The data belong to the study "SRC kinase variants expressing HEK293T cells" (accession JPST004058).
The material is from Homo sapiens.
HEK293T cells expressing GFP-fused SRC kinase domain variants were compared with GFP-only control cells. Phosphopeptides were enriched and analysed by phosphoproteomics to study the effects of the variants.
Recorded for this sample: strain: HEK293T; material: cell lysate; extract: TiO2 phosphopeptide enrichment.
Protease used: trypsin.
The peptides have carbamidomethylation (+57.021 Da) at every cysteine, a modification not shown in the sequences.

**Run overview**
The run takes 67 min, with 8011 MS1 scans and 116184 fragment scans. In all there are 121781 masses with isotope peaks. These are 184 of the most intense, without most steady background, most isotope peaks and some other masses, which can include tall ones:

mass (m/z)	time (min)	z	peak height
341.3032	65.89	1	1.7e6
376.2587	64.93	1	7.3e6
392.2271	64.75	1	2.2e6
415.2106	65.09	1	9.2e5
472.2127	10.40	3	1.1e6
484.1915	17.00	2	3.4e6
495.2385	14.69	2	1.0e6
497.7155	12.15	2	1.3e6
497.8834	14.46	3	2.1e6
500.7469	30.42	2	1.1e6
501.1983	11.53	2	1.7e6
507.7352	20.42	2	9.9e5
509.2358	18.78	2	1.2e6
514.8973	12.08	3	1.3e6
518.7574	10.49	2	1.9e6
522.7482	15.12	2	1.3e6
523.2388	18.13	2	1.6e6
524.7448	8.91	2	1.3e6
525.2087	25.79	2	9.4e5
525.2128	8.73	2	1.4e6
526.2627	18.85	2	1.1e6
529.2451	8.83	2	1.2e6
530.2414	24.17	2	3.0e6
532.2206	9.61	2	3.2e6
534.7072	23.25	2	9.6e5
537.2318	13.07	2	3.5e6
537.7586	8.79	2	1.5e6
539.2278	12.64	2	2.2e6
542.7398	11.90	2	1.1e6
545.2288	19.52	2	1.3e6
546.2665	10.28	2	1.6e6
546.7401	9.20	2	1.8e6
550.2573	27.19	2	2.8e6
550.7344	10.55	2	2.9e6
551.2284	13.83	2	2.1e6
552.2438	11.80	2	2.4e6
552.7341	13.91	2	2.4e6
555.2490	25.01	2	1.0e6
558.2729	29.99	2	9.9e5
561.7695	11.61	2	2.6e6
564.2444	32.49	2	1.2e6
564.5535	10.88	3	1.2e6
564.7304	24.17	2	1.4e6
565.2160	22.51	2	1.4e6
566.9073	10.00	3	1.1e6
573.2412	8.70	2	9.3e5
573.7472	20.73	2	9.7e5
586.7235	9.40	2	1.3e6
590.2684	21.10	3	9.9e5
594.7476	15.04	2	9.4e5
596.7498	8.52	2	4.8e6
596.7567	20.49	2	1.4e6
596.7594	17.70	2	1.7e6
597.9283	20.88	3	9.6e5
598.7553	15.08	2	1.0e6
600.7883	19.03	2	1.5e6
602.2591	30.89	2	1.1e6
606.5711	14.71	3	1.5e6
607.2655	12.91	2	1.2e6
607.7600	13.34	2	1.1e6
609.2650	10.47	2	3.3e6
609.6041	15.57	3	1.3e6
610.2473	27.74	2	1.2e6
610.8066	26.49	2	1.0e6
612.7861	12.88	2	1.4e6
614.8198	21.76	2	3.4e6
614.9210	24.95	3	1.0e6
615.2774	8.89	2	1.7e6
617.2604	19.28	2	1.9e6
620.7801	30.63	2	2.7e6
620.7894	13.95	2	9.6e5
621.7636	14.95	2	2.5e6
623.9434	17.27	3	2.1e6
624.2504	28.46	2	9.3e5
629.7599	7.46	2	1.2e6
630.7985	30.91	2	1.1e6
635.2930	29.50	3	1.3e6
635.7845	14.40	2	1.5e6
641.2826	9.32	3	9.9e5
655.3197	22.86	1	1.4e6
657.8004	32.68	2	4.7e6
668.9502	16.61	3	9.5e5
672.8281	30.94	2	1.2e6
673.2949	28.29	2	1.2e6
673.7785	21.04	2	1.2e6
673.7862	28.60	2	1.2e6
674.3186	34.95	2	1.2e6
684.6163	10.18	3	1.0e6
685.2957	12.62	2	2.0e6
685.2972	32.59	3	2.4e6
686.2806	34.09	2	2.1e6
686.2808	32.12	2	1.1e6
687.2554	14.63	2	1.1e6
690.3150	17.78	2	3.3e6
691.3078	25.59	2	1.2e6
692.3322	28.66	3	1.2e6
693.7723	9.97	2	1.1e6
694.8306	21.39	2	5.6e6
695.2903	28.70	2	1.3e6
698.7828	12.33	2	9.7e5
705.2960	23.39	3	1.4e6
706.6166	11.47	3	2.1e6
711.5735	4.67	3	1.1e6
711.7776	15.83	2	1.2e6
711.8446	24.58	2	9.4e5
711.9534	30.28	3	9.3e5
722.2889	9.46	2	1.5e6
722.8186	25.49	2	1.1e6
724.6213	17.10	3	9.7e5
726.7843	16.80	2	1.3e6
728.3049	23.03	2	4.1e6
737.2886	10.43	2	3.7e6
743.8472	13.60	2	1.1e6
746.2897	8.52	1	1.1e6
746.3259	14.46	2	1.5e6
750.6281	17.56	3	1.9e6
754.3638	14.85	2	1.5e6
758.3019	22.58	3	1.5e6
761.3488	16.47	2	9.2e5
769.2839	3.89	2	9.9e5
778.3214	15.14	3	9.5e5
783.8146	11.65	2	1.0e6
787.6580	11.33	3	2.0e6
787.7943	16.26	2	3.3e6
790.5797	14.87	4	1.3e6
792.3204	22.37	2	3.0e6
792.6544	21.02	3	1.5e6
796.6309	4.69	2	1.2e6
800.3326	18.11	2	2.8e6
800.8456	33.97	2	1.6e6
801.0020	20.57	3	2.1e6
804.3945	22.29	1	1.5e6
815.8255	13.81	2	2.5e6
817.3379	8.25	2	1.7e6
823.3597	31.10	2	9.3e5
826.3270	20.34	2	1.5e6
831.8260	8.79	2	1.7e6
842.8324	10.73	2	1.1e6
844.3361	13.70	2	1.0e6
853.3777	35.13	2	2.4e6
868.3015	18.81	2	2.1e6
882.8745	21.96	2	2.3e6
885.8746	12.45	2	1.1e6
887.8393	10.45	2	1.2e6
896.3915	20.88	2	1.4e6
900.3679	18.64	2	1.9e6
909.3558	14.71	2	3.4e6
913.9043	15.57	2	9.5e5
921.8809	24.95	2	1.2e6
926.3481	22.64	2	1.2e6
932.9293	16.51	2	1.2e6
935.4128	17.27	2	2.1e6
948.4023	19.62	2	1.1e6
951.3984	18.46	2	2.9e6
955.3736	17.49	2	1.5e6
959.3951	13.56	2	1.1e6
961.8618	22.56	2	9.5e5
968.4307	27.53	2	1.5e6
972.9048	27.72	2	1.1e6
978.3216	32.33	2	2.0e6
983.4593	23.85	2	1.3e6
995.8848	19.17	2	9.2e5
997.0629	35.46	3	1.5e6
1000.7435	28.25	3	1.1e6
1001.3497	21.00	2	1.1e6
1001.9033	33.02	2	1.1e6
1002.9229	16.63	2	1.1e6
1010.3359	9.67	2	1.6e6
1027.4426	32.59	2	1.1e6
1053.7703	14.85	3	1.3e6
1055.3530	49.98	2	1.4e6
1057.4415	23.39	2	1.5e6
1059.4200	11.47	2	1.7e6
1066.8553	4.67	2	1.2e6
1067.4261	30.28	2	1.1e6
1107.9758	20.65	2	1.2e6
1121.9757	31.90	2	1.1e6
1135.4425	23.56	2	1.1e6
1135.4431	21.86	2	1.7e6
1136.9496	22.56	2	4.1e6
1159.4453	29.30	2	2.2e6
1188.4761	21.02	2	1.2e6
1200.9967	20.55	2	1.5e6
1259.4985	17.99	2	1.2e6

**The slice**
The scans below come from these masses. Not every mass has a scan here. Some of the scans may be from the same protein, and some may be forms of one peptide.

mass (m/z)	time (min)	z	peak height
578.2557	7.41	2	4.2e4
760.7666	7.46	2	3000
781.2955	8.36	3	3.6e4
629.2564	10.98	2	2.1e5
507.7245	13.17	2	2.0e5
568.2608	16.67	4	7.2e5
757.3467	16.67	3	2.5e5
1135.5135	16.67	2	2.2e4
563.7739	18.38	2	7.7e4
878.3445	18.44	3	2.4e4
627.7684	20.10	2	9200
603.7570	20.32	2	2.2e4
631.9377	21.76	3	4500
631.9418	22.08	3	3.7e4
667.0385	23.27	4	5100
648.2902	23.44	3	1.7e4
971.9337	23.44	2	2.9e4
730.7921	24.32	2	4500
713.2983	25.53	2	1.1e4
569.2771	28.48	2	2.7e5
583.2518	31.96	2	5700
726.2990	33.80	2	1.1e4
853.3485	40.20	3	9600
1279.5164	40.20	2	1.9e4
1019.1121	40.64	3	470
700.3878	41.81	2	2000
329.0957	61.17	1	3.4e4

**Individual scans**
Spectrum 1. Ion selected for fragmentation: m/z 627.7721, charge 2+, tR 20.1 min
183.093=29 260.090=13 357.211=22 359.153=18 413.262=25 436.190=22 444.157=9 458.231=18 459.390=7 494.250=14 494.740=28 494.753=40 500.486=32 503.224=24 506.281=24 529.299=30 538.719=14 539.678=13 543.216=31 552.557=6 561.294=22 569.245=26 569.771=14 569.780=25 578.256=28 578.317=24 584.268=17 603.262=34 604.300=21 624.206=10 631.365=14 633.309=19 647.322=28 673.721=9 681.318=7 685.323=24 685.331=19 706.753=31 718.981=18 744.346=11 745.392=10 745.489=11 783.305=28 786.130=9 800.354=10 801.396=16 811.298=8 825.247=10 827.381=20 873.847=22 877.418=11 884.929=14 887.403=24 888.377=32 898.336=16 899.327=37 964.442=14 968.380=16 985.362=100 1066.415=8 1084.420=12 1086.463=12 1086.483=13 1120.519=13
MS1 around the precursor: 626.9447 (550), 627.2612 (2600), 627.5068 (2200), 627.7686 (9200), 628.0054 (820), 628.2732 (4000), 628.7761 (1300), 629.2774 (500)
Peak annotations:
357.211  b(4)
359.153  int. VSDG
458.231  y(4)
685.323  y(7)-H3PO4
783.305  y(7)
800.354  y(8)-H3PO4
887.403  y(9)-H3PO4
898.336  y(8)
985.362  y(9)
1066.415  y(10)-H2O
1084.420  y(10)
Proposed peptide: GLVSDGTS[Phospho]PGER
Confidence in the match: likely
Runners-up: GLVSDGT[Phospho]SPGER (unlikely)
The fragments leave the site open.
Source protein: SH2B adapter protein 1 (SH2B1, Q9NRF2)

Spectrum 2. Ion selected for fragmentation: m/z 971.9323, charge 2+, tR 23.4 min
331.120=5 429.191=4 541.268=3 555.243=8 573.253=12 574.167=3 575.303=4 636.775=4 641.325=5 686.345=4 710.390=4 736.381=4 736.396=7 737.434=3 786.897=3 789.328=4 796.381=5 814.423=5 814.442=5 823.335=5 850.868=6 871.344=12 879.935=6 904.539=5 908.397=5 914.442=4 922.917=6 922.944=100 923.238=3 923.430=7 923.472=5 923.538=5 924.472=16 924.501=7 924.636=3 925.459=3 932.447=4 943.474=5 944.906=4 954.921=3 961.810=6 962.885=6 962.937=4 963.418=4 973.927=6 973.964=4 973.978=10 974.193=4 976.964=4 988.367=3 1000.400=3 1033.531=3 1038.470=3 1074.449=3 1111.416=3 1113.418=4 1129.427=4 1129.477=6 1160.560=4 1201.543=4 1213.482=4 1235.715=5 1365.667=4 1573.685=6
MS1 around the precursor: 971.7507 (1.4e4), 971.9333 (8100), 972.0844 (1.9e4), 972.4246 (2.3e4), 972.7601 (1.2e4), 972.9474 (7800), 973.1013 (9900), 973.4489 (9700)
Peak annotations:
555.243  b(5)-H2O
573.253  b(5)
575.303  y(5)
686.345  b(6)
814.423  b(7)
850.868  y(14)²⁺
871.344  y(7)
922.944  precursor-H3PO4²⁺
925.459  b(8)-H2O
943.474  b(8)
962.937  precursor-H2O²⁺
963.418  precursor-NH3²⁺
1000.400  y(8)
1111.416  y(9)-H2O
1129.427  y(9)
1201.543  b(10)
Proposed peptide: IEENSLKEEES[Phospho]IEGEK
Confidence in the match: confident
Runners-up: n/a
Source protein: Chromodomain-helicase-DNA-binding protein 4 (CHD4, Q14839)

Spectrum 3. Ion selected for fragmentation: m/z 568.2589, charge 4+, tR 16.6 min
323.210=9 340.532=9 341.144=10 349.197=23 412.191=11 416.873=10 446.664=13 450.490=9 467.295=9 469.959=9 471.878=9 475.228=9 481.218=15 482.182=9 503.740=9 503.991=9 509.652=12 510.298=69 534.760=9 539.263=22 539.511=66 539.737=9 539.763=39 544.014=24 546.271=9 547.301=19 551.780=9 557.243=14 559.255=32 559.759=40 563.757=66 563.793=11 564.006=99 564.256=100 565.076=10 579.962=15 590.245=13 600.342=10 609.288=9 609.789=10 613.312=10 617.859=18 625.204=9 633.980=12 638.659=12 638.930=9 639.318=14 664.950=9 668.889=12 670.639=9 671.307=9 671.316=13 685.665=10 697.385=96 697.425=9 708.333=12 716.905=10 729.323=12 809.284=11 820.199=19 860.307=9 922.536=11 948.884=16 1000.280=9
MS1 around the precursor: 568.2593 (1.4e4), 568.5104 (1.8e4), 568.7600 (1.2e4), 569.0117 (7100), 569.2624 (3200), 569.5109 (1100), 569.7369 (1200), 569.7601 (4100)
Peak annotations:
323.210  int. KPP
340.532  y(9)³⁺
341.144  int. PDQ
349.197  y(6)²⁺
467.295  y(4)-H2O
503.740  y(17)⁴⁺
503.991  y(17)⁴⁺ isotope
509.652  b(8)-H2O²⁺
510.298  y(9)²⁺
563.757  precursor-H2O⁴⁺
564.006  precursor-NH3⁴⁺
564.256  precursor-NH3⁴⁺ isotope
600.342  y(5)
617.859  y(11)²⁺
671.316  y(17)³⁺
697.385  y(6)
716.905  y(13)²⁺
820.199  b(6)-H2O
922.536  y(8)
948.884  b(16)-NH3²⁺
Proposed peptide: EEDCHS[Phospho]PTSKPPKPDQPLK
Confidence in the match: probable
Runners-up: n/a
Source protein: Eukaryotic translation initiation factor 4B (EIF4B, P23588)

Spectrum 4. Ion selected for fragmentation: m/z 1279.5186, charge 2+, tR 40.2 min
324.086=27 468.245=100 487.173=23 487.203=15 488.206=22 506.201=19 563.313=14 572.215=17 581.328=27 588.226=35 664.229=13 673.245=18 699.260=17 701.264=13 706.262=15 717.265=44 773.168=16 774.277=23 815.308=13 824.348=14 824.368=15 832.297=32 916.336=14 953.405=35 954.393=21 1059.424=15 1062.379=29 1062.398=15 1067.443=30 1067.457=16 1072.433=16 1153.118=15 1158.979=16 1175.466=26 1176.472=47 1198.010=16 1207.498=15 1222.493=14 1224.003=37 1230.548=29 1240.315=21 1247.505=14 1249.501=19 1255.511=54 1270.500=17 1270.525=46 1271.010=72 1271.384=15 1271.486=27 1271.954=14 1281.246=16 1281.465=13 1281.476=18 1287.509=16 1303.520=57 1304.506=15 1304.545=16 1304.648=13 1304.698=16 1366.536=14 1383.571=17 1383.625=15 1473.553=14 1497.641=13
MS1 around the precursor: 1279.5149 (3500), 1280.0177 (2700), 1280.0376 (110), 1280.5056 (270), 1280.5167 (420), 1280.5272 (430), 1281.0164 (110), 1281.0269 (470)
Peak annotations:
468.245  y(4)
487.173  b(4)
563.313  y(5)-H2O
581.328  y(5)
588.226  b(5)
699.260  b(6)-H2O
717.265  b(6)
824.368  y(6)
832.297  b(7)
953.405  y(7)
1062.379  b(9)
1067.443  y(8)
1175.466  b(10)
1222.493  y(20)²⁺
1230.548  precursor-H3PO4²⁺
1255.511  y(10)
1270.500  precursor-H2O²⁺
1271.010  precursor-NH3²⁺
1303.520  b(11)
1366.536  y(11)-NH3
1383.571  y(11)
1473.553  b(13)-H2O
Proposed peptide: NQDETEDTELQGMNEY[Phospho]LSSFK
Confidence in the match: confident
Runners-up: n/a
Source protein: Chromodomain-helicase-DNA-binding protein 4 (CHD4, Q14839)

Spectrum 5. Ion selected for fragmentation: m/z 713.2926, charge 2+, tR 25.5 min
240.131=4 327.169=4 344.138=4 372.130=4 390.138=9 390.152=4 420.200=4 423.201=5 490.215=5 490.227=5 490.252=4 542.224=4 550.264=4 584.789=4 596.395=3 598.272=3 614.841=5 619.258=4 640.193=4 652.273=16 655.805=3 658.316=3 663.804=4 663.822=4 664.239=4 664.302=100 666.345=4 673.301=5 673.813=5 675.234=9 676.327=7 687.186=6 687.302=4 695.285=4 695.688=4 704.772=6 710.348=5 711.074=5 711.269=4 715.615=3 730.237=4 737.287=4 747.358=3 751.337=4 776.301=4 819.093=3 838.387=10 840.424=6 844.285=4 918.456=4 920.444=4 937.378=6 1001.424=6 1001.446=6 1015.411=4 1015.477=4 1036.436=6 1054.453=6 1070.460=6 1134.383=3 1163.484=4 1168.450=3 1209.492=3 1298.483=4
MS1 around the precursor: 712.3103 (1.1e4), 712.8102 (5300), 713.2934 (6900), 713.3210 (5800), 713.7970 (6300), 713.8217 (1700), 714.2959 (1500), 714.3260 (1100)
Peak annotations:
240.131  b(2)-H2O
327.169  b(3)-H3PO4
372.130  y(2)-H2O
390.138  y(2)
420.200  b(7)-H3PO4²⁺
490.227  b(4)-H3PO4
652.273  y(4)
664.302  precursor-H3PO4²⁺
675.234  b(5)
676.327  b(6)-H3PO4
704.772  precursor-NH3²⁺
751.337  y(5)
838.387  y(6)
937.378  b(7)
1001.446  y(7)
1036.436  b(8)
1070.460  y(8)-H3PO4
1168.450  y(8)
Proposed peptide: KES[Phospho]YSVYVY[Phospho]K
Confidence in the match: confident
Runners-up: n/a
Source protein: Histone H2B type F-S (H2BC12L, P57053) (or a close relative)

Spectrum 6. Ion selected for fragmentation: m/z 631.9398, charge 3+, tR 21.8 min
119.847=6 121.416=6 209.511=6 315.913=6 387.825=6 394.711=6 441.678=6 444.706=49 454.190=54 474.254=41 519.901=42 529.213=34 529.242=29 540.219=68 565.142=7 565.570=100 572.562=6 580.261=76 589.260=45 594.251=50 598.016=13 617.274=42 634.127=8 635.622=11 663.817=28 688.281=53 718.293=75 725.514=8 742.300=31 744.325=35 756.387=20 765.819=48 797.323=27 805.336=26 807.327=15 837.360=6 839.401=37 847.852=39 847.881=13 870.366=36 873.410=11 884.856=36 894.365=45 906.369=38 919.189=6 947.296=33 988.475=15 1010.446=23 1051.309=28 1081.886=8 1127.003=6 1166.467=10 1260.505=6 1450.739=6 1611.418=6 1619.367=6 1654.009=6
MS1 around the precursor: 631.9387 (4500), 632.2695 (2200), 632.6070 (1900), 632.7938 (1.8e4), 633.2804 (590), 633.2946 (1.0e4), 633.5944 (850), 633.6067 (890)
Peak annotations:
529.213  y(3)-NH3
529.242  int. LYHD
617.274  b(12)²⁺
688.281  y(12)-H2O²⁺
718.293  y(5)
765.819  y(13)²⁺
805.336  y(6)
873.410  b(8)
906.369  y(7)
1260.505  y(11)-H2O
Proposed peptide: SLYHDISGDTSGDY[Phospho]RK
Confidence in the match: probable
Runners-up: n/a
Source protein: Annexin A11 (ANXA11, P50995)

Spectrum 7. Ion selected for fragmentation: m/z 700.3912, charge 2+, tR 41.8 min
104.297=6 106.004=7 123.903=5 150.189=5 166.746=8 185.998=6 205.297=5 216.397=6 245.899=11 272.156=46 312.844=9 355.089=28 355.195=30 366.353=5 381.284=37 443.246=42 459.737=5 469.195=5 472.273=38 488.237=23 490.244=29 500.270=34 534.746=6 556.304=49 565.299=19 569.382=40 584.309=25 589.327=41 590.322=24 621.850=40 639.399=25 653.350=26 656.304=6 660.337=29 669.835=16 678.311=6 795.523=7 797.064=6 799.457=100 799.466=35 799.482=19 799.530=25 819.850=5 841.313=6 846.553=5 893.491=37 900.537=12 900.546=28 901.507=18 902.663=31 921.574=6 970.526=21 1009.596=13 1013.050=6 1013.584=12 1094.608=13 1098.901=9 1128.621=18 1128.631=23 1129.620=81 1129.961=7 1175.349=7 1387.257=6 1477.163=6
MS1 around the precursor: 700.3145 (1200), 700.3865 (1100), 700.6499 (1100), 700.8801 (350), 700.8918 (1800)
Peak annotations:
272.156  b(3)
443.246  int. IDLT
472.273  a(5)
490.244  y(4)
500.270  b(5)
556.304  y(10)-NH3²⁺
589.327  y(5)
653.350  int. PIVVED
799.457  y(7)
1009.596  b(10)
1013.584  y(9)
1128.621  y(10)
Proposed peptide: SAIDLTPIVVEDK
Confidence in the match: confident
Runners-up: n/a
Source protein: Chromodomain-helicase-DNA-binding protein 4 (CHD4, Q14839)

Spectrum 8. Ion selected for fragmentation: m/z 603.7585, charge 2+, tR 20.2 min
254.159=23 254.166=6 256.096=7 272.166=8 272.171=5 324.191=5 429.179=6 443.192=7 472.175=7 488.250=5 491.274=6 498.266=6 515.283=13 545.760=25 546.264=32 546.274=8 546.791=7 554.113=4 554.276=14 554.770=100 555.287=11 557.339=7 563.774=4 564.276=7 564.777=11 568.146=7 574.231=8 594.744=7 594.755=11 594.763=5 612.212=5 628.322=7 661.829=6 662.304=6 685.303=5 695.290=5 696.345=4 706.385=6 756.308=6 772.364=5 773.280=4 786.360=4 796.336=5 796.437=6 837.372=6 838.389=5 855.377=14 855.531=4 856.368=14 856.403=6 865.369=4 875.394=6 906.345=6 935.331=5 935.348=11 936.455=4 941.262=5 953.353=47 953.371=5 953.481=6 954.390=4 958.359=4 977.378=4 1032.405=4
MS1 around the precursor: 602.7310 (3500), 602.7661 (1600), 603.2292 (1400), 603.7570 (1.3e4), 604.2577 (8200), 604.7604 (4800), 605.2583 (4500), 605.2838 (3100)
Peak annotations:
254.159  b(2)
272.171  y(2)
554.770  precursor-H3PO4²⁺
594.755  precursor-H2O²⁺
685.303  y(5)
786.360  y(6)
837.372  b(7)-H3PO4
855.377  y(7)-H3PO4
935.348  b(7)
953.353  y(7)
1032.405  b(8)
Proposed peptide: RPS[Phospho]TY[Phospho]GIPR
Confidence in the match: likely
Runners-up: PRS[Phospho]TY[Phospho]GIPR (unlikely); RPST[Phospho]Y[Phospho]GIPR (unlikely)
Source protein: General transcription factor II-I (GTF2I, P78347), if the peptide is right

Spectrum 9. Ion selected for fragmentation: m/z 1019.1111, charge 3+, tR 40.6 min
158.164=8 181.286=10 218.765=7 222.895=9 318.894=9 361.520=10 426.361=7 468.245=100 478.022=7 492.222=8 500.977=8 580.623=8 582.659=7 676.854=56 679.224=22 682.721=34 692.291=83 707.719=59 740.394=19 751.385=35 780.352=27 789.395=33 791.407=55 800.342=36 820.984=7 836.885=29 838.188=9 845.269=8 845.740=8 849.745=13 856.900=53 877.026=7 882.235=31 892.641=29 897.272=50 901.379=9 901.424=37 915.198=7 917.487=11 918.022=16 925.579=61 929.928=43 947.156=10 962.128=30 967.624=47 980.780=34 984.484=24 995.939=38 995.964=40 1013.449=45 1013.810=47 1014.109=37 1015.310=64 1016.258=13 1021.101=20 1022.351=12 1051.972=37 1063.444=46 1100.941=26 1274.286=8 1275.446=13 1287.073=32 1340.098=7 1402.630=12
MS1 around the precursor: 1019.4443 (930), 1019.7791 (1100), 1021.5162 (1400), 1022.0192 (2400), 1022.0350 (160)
Peak annotations:
468.245  y(4)
692.291  y(11)²⁺
740.394  b(6)
780.352  b(13)²⁺
836.885  b(14)²⁺
984.484  b(8)
1013.449  precursor-NH3³⁺
1051.972  b(18)²⁺
1100.941  y(18)²⁺
Proposed peptide: LLDRNQDETEDTELQGMNEY[Phospho]LSSFK
Confidence in the match: probable
Runners-up: n/a
Source protein: Chromodomain-helicase-DNA-binding protein 4 (CHD4, Q14839)

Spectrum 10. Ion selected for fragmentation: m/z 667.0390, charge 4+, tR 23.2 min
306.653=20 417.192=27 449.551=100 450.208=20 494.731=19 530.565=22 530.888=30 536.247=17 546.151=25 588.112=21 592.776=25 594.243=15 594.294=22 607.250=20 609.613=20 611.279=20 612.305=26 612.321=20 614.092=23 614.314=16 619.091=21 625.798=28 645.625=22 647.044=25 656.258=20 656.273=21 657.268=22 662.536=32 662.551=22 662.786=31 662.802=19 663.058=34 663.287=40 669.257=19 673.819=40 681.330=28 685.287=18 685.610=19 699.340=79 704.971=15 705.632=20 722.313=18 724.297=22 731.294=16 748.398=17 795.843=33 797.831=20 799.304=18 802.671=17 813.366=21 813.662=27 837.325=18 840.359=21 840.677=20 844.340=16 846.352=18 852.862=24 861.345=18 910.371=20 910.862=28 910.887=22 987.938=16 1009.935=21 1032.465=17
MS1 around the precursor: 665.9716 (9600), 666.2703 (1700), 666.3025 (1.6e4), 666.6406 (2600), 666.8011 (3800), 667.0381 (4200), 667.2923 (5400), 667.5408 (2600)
Peak annotations:
306.653  b(6)²⁺
449.551  y(12)³⁺
530.565  y(13)³⁺
594.243  int. Y[Phospho]PPR
594.294  b(6)-H2O
607.250  y(15)³⁺
612.305  b(6)
656.273  y(16)³⁺
662.536  precursor-H2O⁴⁺
662.786  precursor-NH3⁴⁺
673.819  y(12)²⁺
681.330  b(7)-H2O
685.287  y(17)³⁺
699.340  b(7)
704.971  b(18)³⁺
840.359  b(22)³⁺
844.340  y(14)-NH3²⁺
852.862  y(14)²⁺
910.371  y(15)²⁺
Proposed peptide: ARPATDSFDDY[Phospho]PPRRGDDSFGDK
Confidence in the match: probable
Runners-up: n/a
Source protein: Eukaryotic translation initiation factor 4B (EIF4B, P23588)

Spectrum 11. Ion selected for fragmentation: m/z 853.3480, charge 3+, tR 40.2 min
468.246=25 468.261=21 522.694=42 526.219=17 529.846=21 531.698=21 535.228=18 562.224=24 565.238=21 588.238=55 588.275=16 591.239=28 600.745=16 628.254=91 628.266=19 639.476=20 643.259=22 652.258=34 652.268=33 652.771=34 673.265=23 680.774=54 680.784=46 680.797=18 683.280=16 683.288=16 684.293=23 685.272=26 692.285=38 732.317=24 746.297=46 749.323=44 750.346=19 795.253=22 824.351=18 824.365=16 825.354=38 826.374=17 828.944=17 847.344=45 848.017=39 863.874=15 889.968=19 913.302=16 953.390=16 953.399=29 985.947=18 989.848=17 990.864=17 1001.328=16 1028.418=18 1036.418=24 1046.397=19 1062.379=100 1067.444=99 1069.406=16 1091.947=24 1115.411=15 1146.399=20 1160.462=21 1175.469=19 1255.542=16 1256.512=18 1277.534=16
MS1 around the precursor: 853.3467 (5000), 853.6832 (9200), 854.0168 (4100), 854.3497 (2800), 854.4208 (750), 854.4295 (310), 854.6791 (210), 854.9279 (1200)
The same neutral mass as scan 4, in a different charge state and at about the same time. Recurring here: scan 4's b(9), b(10), y(4), y(6), y(7) and y(8).
Peak annotations:
468.246  y(4)
591.239  y(9)-NH3²⁺
628.254  y(10)²⁺
683.280  y(11)-H2O²⁺
692.285  y(11)²⁺
824.365  y(6)
847.344  precursor-H2O³⁺
863.874  y(14)²⁺
953.399  y(7)
1036.418  y(17)²⁺
1062.379  b(9)
1067.444  y(8)
1091.947  y(18)-H2O²⁺
1175.469  b(10)
Proposed peptide: NQDETEDTELQGMNEY[Phospho]LSSFK
Confidence in the match: probable
Runners-up: n/a
Source protein: Chromodomain-helicase-DNA-binding protein 4 (CHD4, Q14839)

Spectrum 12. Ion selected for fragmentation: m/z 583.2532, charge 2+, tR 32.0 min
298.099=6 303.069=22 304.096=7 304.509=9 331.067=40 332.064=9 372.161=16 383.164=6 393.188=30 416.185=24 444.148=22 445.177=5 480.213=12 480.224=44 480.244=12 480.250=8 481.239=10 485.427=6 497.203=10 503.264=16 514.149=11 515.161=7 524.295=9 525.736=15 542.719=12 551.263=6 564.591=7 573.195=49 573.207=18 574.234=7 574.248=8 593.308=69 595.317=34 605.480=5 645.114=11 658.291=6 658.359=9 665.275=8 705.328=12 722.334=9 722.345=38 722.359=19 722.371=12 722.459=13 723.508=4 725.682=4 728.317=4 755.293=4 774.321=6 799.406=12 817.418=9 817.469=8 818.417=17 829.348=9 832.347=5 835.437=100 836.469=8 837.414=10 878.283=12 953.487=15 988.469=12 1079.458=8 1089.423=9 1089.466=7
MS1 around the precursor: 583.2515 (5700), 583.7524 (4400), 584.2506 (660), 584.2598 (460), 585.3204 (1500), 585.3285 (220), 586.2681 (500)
Peak annotations:
303.069  a(2)
331.067  b(2)
393.188  y(3)
444.148  b(3)
480.224  y(4)
573.195  b(4)
574.248  precursor-H2O²⁺
593.308  y(5)
705.328  y(6)-NH3
722.345  y(6)
755.293  b(6)-H2O
817.418  y(7)-H2O
818.417  y(7)-NH3
835.437  y(7)
Proposed peptide: SY[Phospho]LEISSMR
Confidence in the match: confident
Runners-up: n/a
Source protein: General transcription factor II-I (GTF2I, P78347)

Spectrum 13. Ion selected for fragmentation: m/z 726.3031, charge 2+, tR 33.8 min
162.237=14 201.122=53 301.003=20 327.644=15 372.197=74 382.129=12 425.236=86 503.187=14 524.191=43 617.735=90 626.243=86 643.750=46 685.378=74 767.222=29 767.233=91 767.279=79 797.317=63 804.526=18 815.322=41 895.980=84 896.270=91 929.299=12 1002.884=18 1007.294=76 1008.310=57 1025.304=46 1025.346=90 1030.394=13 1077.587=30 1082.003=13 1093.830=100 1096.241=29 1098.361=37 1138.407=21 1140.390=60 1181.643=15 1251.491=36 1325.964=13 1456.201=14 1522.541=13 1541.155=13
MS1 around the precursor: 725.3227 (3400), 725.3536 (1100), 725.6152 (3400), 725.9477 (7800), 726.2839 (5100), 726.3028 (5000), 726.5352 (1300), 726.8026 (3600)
Peak annotations:
201.122  b(2)
524.191  y(4)
617.735  y(9)-NH3²⁺
626.243  y(9)²⁺
685.378  b(6)
767.222  y(5)
896.270  y(6)
1007.294  y(7)-H2O
1025.304  y(7)
1138.407  y(8)
1251.491  y(9)
Proposed peptide: LSLLEEY[Phospho]GCCK
Confidence in the match: confident
Runners-up: n/a
Source protein: Serine/threonine-protein kinase PLK1 (PLK1, P53350)

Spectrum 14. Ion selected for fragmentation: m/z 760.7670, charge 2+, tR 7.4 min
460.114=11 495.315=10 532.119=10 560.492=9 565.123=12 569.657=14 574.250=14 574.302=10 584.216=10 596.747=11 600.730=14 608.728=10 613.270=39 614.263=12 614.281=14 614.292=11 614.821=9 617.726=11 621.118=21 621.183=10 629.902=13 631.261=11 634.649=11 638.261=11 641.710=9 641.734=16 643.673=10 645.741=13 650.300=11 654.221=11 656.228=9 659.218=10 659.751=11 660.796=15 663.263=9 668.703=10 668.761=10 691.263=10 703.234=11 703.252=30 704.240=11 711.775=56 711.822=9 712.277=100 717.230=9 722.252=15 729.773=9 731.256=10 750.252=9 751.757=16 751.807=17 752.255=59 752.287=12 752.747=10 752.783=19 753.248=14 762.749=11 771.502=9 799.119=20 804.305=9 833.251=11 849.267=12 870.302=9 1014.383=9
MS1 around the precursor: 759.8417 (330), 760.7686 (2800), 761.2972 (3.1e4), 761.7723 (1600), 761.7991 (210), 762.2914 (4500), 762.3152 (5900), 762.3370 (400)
Peak annotations:
574.250  y(3)
645.741  y(8)²⁺
703.252  y(9)²⁺
711.775  precursor-H3PO4²⁺
717.230  b(5)
751.757  precursor-H2O²⁺
752.255  precursor-NH3²⁺
804.305  y(5)
Proposed peptide: DDY[Phospho]SRDDY[Phospho]RR
Confidence in the match: possible
Runners-up: DDYS[Phospho]RDDY[Phospho]RR (unlikely)
The fragments leave the site open.
Source protein: Eukaryotic translation initiation factor 4B (EIF4B, P23588)

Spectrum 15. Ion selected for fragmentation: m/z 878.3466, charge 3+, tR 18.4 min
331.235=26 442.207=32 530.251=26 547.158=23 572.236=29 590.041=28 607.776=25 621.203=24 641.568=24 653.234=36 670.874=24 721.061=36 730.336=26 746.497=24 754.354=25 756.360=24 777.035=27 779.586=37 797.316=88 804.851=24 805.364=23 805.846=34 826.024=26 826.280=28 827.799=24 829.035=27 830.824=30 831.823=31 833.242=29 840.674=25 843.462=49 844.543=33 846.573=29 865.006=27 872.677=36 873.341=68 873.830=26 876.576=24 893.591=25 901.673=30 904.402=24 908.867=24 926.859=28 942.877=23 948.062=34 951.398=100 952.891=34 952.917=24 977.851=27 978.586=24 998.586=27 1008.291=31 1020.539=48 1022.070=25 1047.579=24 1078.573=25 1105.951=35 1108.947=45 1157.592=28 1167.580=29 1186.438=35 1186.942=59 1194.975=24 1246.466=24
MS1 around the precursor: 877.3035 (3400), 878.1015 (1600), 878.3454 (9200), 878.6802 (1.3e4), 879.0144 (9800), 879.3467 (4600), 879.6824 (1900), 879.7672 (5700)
Peak annotations:
572.236  y(9)²⁺
872.677  precursor-NH3³⁺
873.341  b(18)-H2O²⁺
873.830  b(18)-NH3²⁺
951.398  y(7)-H2O
1108.947  y(20)²⁺
1186.438  b(22)²⁺
1186.942  b(22)²⁺ isotope
1194.975  y(22)²⁺
1246.466  b(13)
Proposed peptide: DEATDGGGDNKEGEDSSVIHY[Phospho]DDK
Confidence in the match: possible
Runners-up: DEATDGGGDNKEGEDSS[Phospho]VIHYDDK (unlikely); DEATDGGGDNKEGEDS[Phospho]SVIHYDDK (unlikely)
The fragments leave the site open.
Source protein: Chromodomain-helicase-DNA-binding protein 4 (CHD4, Q14839), if the peptide is right

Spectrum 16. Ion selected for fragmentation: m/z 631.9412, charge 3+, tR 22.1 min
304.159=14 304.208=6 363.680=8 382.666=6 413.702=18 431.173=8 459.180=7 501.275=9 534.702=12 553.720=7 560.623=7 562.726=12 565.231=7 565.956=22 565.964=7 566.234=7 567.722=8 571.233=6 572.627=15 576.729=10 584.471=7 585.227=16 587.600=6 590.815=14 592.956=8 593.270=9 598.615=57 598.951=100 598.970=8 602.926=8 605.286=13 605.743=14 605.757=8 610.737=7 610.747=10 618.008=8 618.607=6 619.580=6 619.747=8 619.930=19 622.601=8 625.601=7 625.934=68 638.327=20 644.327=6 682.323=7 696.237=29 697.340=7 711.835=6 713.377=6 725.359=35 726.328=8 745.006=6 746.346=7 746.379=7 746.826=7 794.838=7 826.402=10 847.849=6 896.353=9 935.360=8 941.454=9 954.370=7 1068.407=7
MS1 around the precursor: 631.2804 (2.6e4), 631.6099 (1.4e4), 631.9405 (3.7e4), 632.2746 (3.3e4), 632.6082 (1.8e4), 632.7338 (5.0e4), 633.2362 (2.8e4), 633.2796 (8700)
Peak annotations:
413.702  y(7)²⁺
534.702  b(9)²⁺
565.231  y(14)³⁺
585.227  b(10)²⁺
602.926  y(15)³⁺
619.747  b(11)-H2O²⁺
625.934  precursor-H2O³⁺
638.327  y(5)
696.237  b(5)
725.359  y(6)
826.402  y(7)
896.353  b(7)
935.360  b(8)-H2O
1068.407  b(9)
Proposed peptide: SLY[Phospho]HDISGDTSGDYRK
Confidence in the match: probable
Runners-up: n/a
Source protein: Annexin A11 (ANXA11, P50995)

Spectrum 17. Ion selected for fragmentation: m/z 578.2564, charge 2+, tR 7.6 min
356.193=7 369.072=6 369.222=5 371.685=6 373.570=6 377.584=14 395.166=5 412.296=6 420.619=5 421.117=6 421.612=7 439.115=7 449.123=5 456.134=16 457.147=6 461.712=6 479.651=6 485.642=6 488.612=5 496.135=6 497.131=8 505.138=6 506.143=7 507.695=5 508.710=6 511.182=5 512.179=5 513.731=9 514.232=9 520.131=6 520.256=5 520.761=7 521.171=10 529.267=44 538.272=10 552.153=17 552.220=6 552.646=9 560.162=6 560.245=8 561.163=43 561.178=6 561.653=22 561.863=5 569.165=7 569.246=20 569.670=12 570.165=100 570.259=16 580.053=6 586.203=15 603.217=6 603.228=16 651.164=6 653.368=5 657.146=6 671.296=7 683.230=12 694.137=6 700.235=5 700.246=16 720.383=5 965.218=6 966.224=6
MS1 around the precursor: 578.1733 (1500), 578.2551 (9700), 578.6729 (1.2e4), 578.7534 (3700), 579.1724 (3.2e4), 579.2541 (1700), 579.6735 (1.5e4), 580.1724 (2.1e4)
Peak annotations:
369.222  y(3)
461.712  y(8)-NH3²⁺
513.731  y(9)²⁺
514.232  y(9)²⁺ isotope
529.267  precursor-H3PO4²⁺
569.246  precursor-H2O²⁺
653.368  y(6)-H3PO4
Proposed peptide: ESTSSKS[Phospho]PPR
Confidence in the match: possible
Runners-up: ESTSS[Phospho]KSPPR (unlikely); ESTS[Phospho]SKSPPR (unlikely)
The fragments leave the site open.
Source protein: General transcription factor II-I (GTF2I, P78347)

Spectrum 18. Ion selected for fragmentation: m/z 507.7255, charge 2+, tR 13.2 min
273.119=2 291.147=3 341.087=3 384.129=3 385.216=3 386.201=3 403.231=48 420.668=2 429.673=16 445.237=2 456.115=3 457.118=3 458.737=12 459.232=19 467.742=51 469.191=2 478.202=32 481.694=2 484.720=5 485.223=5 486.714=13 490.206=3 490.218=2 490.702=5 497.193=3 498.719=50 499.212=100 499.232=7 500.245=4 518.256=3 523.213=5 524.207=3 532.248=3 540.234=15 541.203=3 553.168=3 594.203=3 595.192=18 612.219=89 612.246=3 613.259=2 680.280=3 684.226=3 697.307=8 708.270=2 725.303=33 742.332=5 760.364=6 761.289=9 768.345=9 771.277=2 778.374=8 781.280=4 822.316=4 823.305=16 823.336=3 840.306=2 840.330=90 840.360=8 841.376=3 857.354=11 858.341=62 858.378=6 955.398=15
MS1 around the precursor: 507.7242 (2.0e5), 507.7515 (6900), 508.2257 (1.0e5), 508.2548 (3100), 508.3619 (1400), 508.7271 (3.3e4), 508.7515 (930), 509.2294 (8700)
Peak annotations:
273.119  y(2)-NH3
341.087  int. PY[Phospho]
385.216  y(3)-H2O
386.201  y(3)-NH3
403.231  y(3)
420.668  b(6)²⁺
429.673  y(6)²⁺
456.115  int. PY[Phospho]D
458.737  precursor-H3PO4²⁺
497.193  b(3)
498.719  precursor-H2O²⁺
499.212  precursor-NH3²⁺
500.245  y(4)-H2O
518.256  y(4)
594.203  b(4)-H2O
595.192  b(4)-NH3
612.219  b(4)
684.226  int. PY[Phospho]DLD
697.307  a(5)
708.270  b(5)-NH3
725.303  b(5)
761.289  y(5)
822.316  b(6)-H2O
823.305  b(6)-NH3
840.330  b(6)
858.341  y(6)
Proposed peptide: RPY[Phospho]DLDR
Confidence in the match: confident
Runners-up: n/a
Source protein: Scaffold attachment factor B1 (SAFB, Q15424) (or a close relative)

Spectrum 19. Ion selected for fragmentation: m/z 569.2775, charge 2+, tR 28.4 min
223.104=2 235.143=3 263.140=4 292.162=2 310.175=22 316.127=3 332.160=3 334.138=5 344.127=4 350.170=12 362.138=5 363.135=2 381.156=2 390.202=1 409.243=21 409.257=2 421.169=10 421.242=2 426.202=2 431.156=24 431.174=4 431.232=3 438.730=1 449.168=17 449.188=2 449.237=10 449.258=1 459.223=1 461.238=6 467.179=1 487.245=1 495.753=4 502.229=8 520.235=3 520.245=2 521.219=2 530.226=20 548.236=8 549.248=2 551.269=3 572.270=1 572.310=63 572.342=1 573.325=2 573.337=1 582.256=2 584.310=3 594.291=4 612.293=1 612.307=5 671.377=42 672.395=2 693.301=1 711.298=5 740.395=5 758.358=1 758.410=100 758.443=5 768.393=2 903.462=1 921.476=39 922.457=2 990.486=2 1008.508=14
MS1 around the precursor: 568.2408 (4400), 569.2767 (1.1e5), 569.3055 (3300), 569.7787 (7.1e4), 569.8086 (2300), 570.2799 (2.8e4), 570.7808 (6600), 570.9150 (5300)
Peak annotations:
235.143  int. VY-CO
263.140  int. VY
310.175  y(2)
332.160  int. YSV-H2O
350.170  int. YSV
362.138  b(3)-H2O
409.243  y(3)
426.202  int. YVY
449.168  b(4)-H2O
449.237  int. SVYV
461.238  y(7)²⁺
467.179  b(4)
495.753  y(8)-H2O²⁺
548.236  b(5)-H2O
572.310  y(4)
671.377  y(5)
711.298  b(6)-H2O
740.395  y(6)-H2O
758.410  y(6)
903.462  y(7)-H2O
921.476  y(7)
990.486  y(8)-H2O
1008.508  y(8)
Proposed peptide: ESYSVYVYK
Confidence in the match: confident
Runners-up: n/a
Source protein: Histone H2B type F-S (H2BC12L, P57053) (or a close relative)

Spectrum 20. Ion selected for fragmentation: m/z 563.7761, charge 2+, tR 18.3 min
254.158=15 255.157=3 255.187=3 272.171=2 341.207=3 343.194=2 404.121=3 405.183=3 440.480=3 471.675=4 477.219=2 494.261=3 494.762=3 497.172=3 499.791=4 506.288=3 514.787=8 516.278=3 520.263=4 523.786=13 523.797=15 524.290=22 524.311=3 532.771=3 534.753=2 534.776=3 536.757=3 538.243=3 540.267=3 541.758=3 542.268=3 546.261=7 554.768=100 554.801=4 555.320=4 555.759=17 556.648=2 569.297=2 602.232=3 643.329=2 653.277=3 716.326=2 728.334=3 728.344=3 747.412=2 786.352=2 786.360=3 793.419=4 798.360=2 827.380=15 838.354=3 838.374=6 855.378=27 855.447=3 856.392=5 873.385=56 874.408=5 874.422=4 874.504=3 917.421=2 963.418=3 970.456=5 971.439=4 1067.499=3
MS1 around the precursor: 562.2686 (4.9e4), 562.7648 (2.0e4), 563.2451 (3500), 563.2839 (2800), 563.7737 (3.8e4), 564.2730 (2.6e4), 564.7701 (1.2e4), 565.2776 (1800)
Peak annotations:
254.158  b(2)
272.171  y(2)
514.787  precursor-H3PO4²⁺
554.768  precursor-H2O²⁺
786.352  y(6)
827.380  a(7)
838.354  b(7)-NH3
855.378  b(7)
873.385  y(7)
970.456  y(8)
Proposed peptide: RPSTY[Phospho]GIPR
Confidence in the match: likely
Runners-up: n/a
Source protein: General transcription factor II-I (GTF2I, P78347), if the peptide is right

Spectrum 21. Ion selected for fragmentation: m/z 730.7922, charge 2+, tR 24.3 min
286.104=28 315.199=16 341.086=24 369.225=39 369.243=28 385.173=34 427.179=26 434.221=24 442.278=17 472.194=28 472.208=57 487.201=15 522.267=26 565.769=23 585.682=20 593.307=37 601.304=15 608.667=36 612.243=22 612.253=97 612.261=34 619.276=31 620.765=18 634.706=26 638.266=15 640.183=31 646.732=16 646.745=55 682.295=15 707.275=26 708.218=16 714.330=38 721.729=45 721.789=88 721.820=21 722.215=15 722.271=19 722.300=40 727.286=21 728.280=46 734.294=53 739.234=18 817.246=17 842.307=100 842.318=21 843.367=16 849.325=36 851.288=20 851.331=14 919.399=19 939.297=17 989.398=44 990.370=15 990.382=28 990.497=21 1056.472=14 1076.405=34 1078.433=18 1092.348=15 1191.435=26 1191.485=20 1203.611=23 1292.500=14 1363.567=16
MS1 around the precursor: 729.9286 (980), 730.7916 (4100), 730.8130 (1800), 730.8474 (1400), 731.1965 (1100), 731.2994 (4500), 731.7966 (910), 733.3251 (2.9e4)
Peak annotations:
369.225  y(3)
385.173  b(4)
472.208  b(5)
612.253  y(4)
619.276  b(6)
646.745  y(10)²⁺
721.789  precursor-H2O²⁺
722.271  precursor-NH3²⁺
727.286  y(5)
734.294  b(7)
842.307  y(6)
849.325  b(8)
1076.405  y(8)
1092.348  b(9)
1191.435  y(9)
1292.500  y(10)
Proposed peptide: PATDSFDDY[Phospho]PPR
Confidence in the match: confident
Runners-up: n/a
Source protein: Eukaryotic translation initiation factor 4B (EIF4B, P23588)

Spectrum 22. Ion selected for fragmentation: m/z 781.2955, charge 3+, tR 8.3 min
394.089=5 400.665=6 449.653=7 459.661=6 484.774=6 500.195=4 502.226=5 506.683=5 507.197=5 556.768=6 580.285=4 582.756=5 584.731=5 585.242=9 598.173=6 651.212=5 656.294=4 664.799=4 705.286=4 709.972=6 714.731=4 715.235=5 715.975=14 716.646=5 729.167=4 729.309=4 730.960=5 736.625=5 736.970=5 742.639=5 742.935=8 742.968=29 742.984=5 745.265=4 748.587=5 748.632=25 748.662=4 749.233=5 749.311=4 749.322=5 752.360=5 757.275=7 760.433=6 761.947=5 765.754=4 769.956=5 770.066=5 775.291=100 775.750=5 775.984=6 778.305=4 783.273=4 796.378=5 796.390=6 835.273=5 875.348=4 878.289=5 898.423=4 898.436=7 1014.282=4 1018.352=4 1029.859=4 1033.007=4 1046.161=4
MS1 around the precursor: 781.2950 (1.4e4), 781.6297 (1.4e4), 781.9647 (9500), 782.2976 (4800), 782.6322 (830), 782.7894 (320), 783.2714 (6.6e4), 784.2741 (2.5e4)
Peak annotations: -
Proposed peptide: unknown

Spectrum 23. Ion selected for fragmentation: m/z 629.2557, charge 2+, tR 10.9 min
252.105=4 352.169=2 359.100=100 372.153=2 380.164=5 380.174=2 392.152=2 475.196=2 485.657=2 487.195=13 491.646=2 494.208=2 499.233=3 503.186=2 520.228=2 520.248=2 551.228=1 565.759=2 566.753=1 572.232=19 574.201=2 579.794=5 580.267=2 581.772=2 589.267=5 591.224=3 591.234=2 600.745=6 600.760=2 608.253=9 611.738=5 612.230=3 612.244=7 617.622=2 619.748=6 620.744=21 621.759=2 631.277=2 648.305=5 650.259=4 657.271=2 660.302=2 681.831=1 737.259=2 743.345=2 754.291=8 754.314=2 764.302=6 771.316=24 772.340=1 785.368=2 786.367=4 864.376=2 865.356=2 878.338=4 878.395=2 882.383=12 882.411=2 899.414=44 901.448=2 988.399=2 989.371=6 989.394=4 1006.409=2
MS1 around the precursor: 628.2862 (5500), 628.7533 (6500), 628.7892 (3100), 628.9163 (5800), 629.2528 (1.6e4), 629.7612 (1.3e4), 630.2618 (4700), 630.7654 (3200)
Peak annotations:
252.105  b(3)
352.169  a(4)
359.100  y(2)
380.164  b(4)
487.195  y(3)
494.208  b(5)
520.248  int. NNYK
572.232  y(8)²⁺
580.267  precursor-H3PO4²⁺
591.224  b(6)-NH3
600.745  y(9)²⁺
608.253  b(6)
620.744  precursor-NH3²⁺
650.259  y(4)
754.291  b(7)-NH3
764.302  y(5)
771.316  b(7)
878.338  y(6)
882.383  b(8)-NH3
899.414  b(8)
989.371  y(7)-NH3
1006.409  y(7)
Proposed peptide: GGHQNNYKPY[Phospho]
Confidence in the match: confident
Runners-up: n/a
Source protein: Isoform 3 of Heterogeneous nuclear ribonucleoprotein A/B (HNRNPAB, Q99729-3) (or a close relative)

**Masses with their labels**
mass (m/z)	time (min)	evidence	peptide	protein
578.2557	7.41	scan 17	ESTSSKS[Phospho]PPR (site uncertain)	GTF2I
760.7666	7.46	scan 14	DDY[Phospho]SRDDY[Phospho]RR (site uncertain)	EIF4B
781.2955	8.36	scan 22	unknown	-
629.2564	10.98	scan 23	GGHQNNYKPY[Phospho]	HNRNPAB (or a close relative)
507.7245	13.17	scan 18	RPY[Phospho]DLDR	SAFB (or a close relative)
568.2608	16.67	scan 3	EEDCHS[Phospho]PTSKPPKPDQPLK	EIF4B
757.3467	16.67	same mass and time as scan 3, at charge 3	EEDCHS[Phospho]PTSKPPKPDQPLK	EIF4B
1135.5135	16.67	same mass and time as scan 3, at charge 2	EEDCHS[Phospho]PTSKPPKPDQPLK	EIF4B
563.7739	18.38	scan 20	RPSTY[Phospho]GIPR (uncertain)	GTF2I, if the peptide is right
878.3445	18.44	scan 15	DEATDGGGDNKEGEDSSVIHY[Phospho]DDK (only a guess)	CHD4, if the peptide is right
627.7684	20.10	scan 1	GLVSDGTS[Phospho]PGER (site uncertain)	SH2B1
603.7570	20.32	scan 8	RPS[Phospho]TY[Phospho]GIPR (uncertain)	GTF2I, if the peptide is right
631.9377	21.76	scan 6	SLYHDISGDTSGDY[Phospho]RK	ANXA11
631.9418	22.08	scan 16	SLY[Phospho]HDISGDTSGDYRK	ANXA11
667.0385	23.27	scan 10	ARPATDSFDDY[Phospho]PPRRGDDSFGDK	EIF4B
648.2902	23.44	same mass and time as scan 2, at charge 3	IEENSLKEEES[Phospho]IEGEK	CHD4
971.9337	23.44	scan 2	IEENSLKEEES[Phospho]IEGEK	CHD4
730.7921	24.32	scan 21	PATDSFDDY[Phospho]PPR	EIF4B
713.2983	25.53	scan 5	KES[Phospho]YSVYVY[Phospho]K	H2BC12L (or a close relative)
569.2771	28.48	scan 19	ESYSVYVYK	H2BC12L (or a close relative)
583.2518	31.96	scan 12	SY[Phospho]LEISSMR	GTF2I
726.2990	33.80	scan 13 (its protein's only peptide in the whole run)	LSLLEEY[Phospho]GCCK	PLK1 (rests on one peptide)
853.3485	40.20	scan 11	NQDETEDTELQGMNEY[Phospho]LSSFK	CHD4
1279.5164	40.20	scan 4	NQDETEDTELQGMNEY[Phospho]LSSFK	CHD4
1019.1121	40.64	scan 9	LLDRNQDETEDTELQGMNEY[Phospho]LSSFK	CHD4
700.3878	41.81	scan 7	SAIDLTPIVVEDK	CHD4
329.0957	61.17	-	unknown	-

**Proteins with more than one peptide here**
- Scans 2, 4, 7, 9 and 11: 4 peptides of Chromodomain-helicase-DNA-binding protein 4 (CHD4, Q14839). These scans cover residues 1257-1281, 1566-1581 and 1648-1660 of its 1912 residues. Scan 15 may belong here too.
- Scans 3, 10, 14 and 21: 4 peptides of Eukaryotic translation initiation factor 4B (EIF4B, P23588). These scans cover residues 201-223, 314-323 and 454-472 of its 611 residues.
- Scans 5 and 19: 2 peptides of Histone H2B type F-S (H2BC12L, P57053). These scans cover residues 35-44 of its 126 residues. Each could also come from a close relative.
- Scans 12 and 17: 2 peptides of General transcription factor II-I (GTF2I, P78347). These scans cover residues 817-826 and 919-927 of its 998 residues. Scans 8 and 20 may belong here too.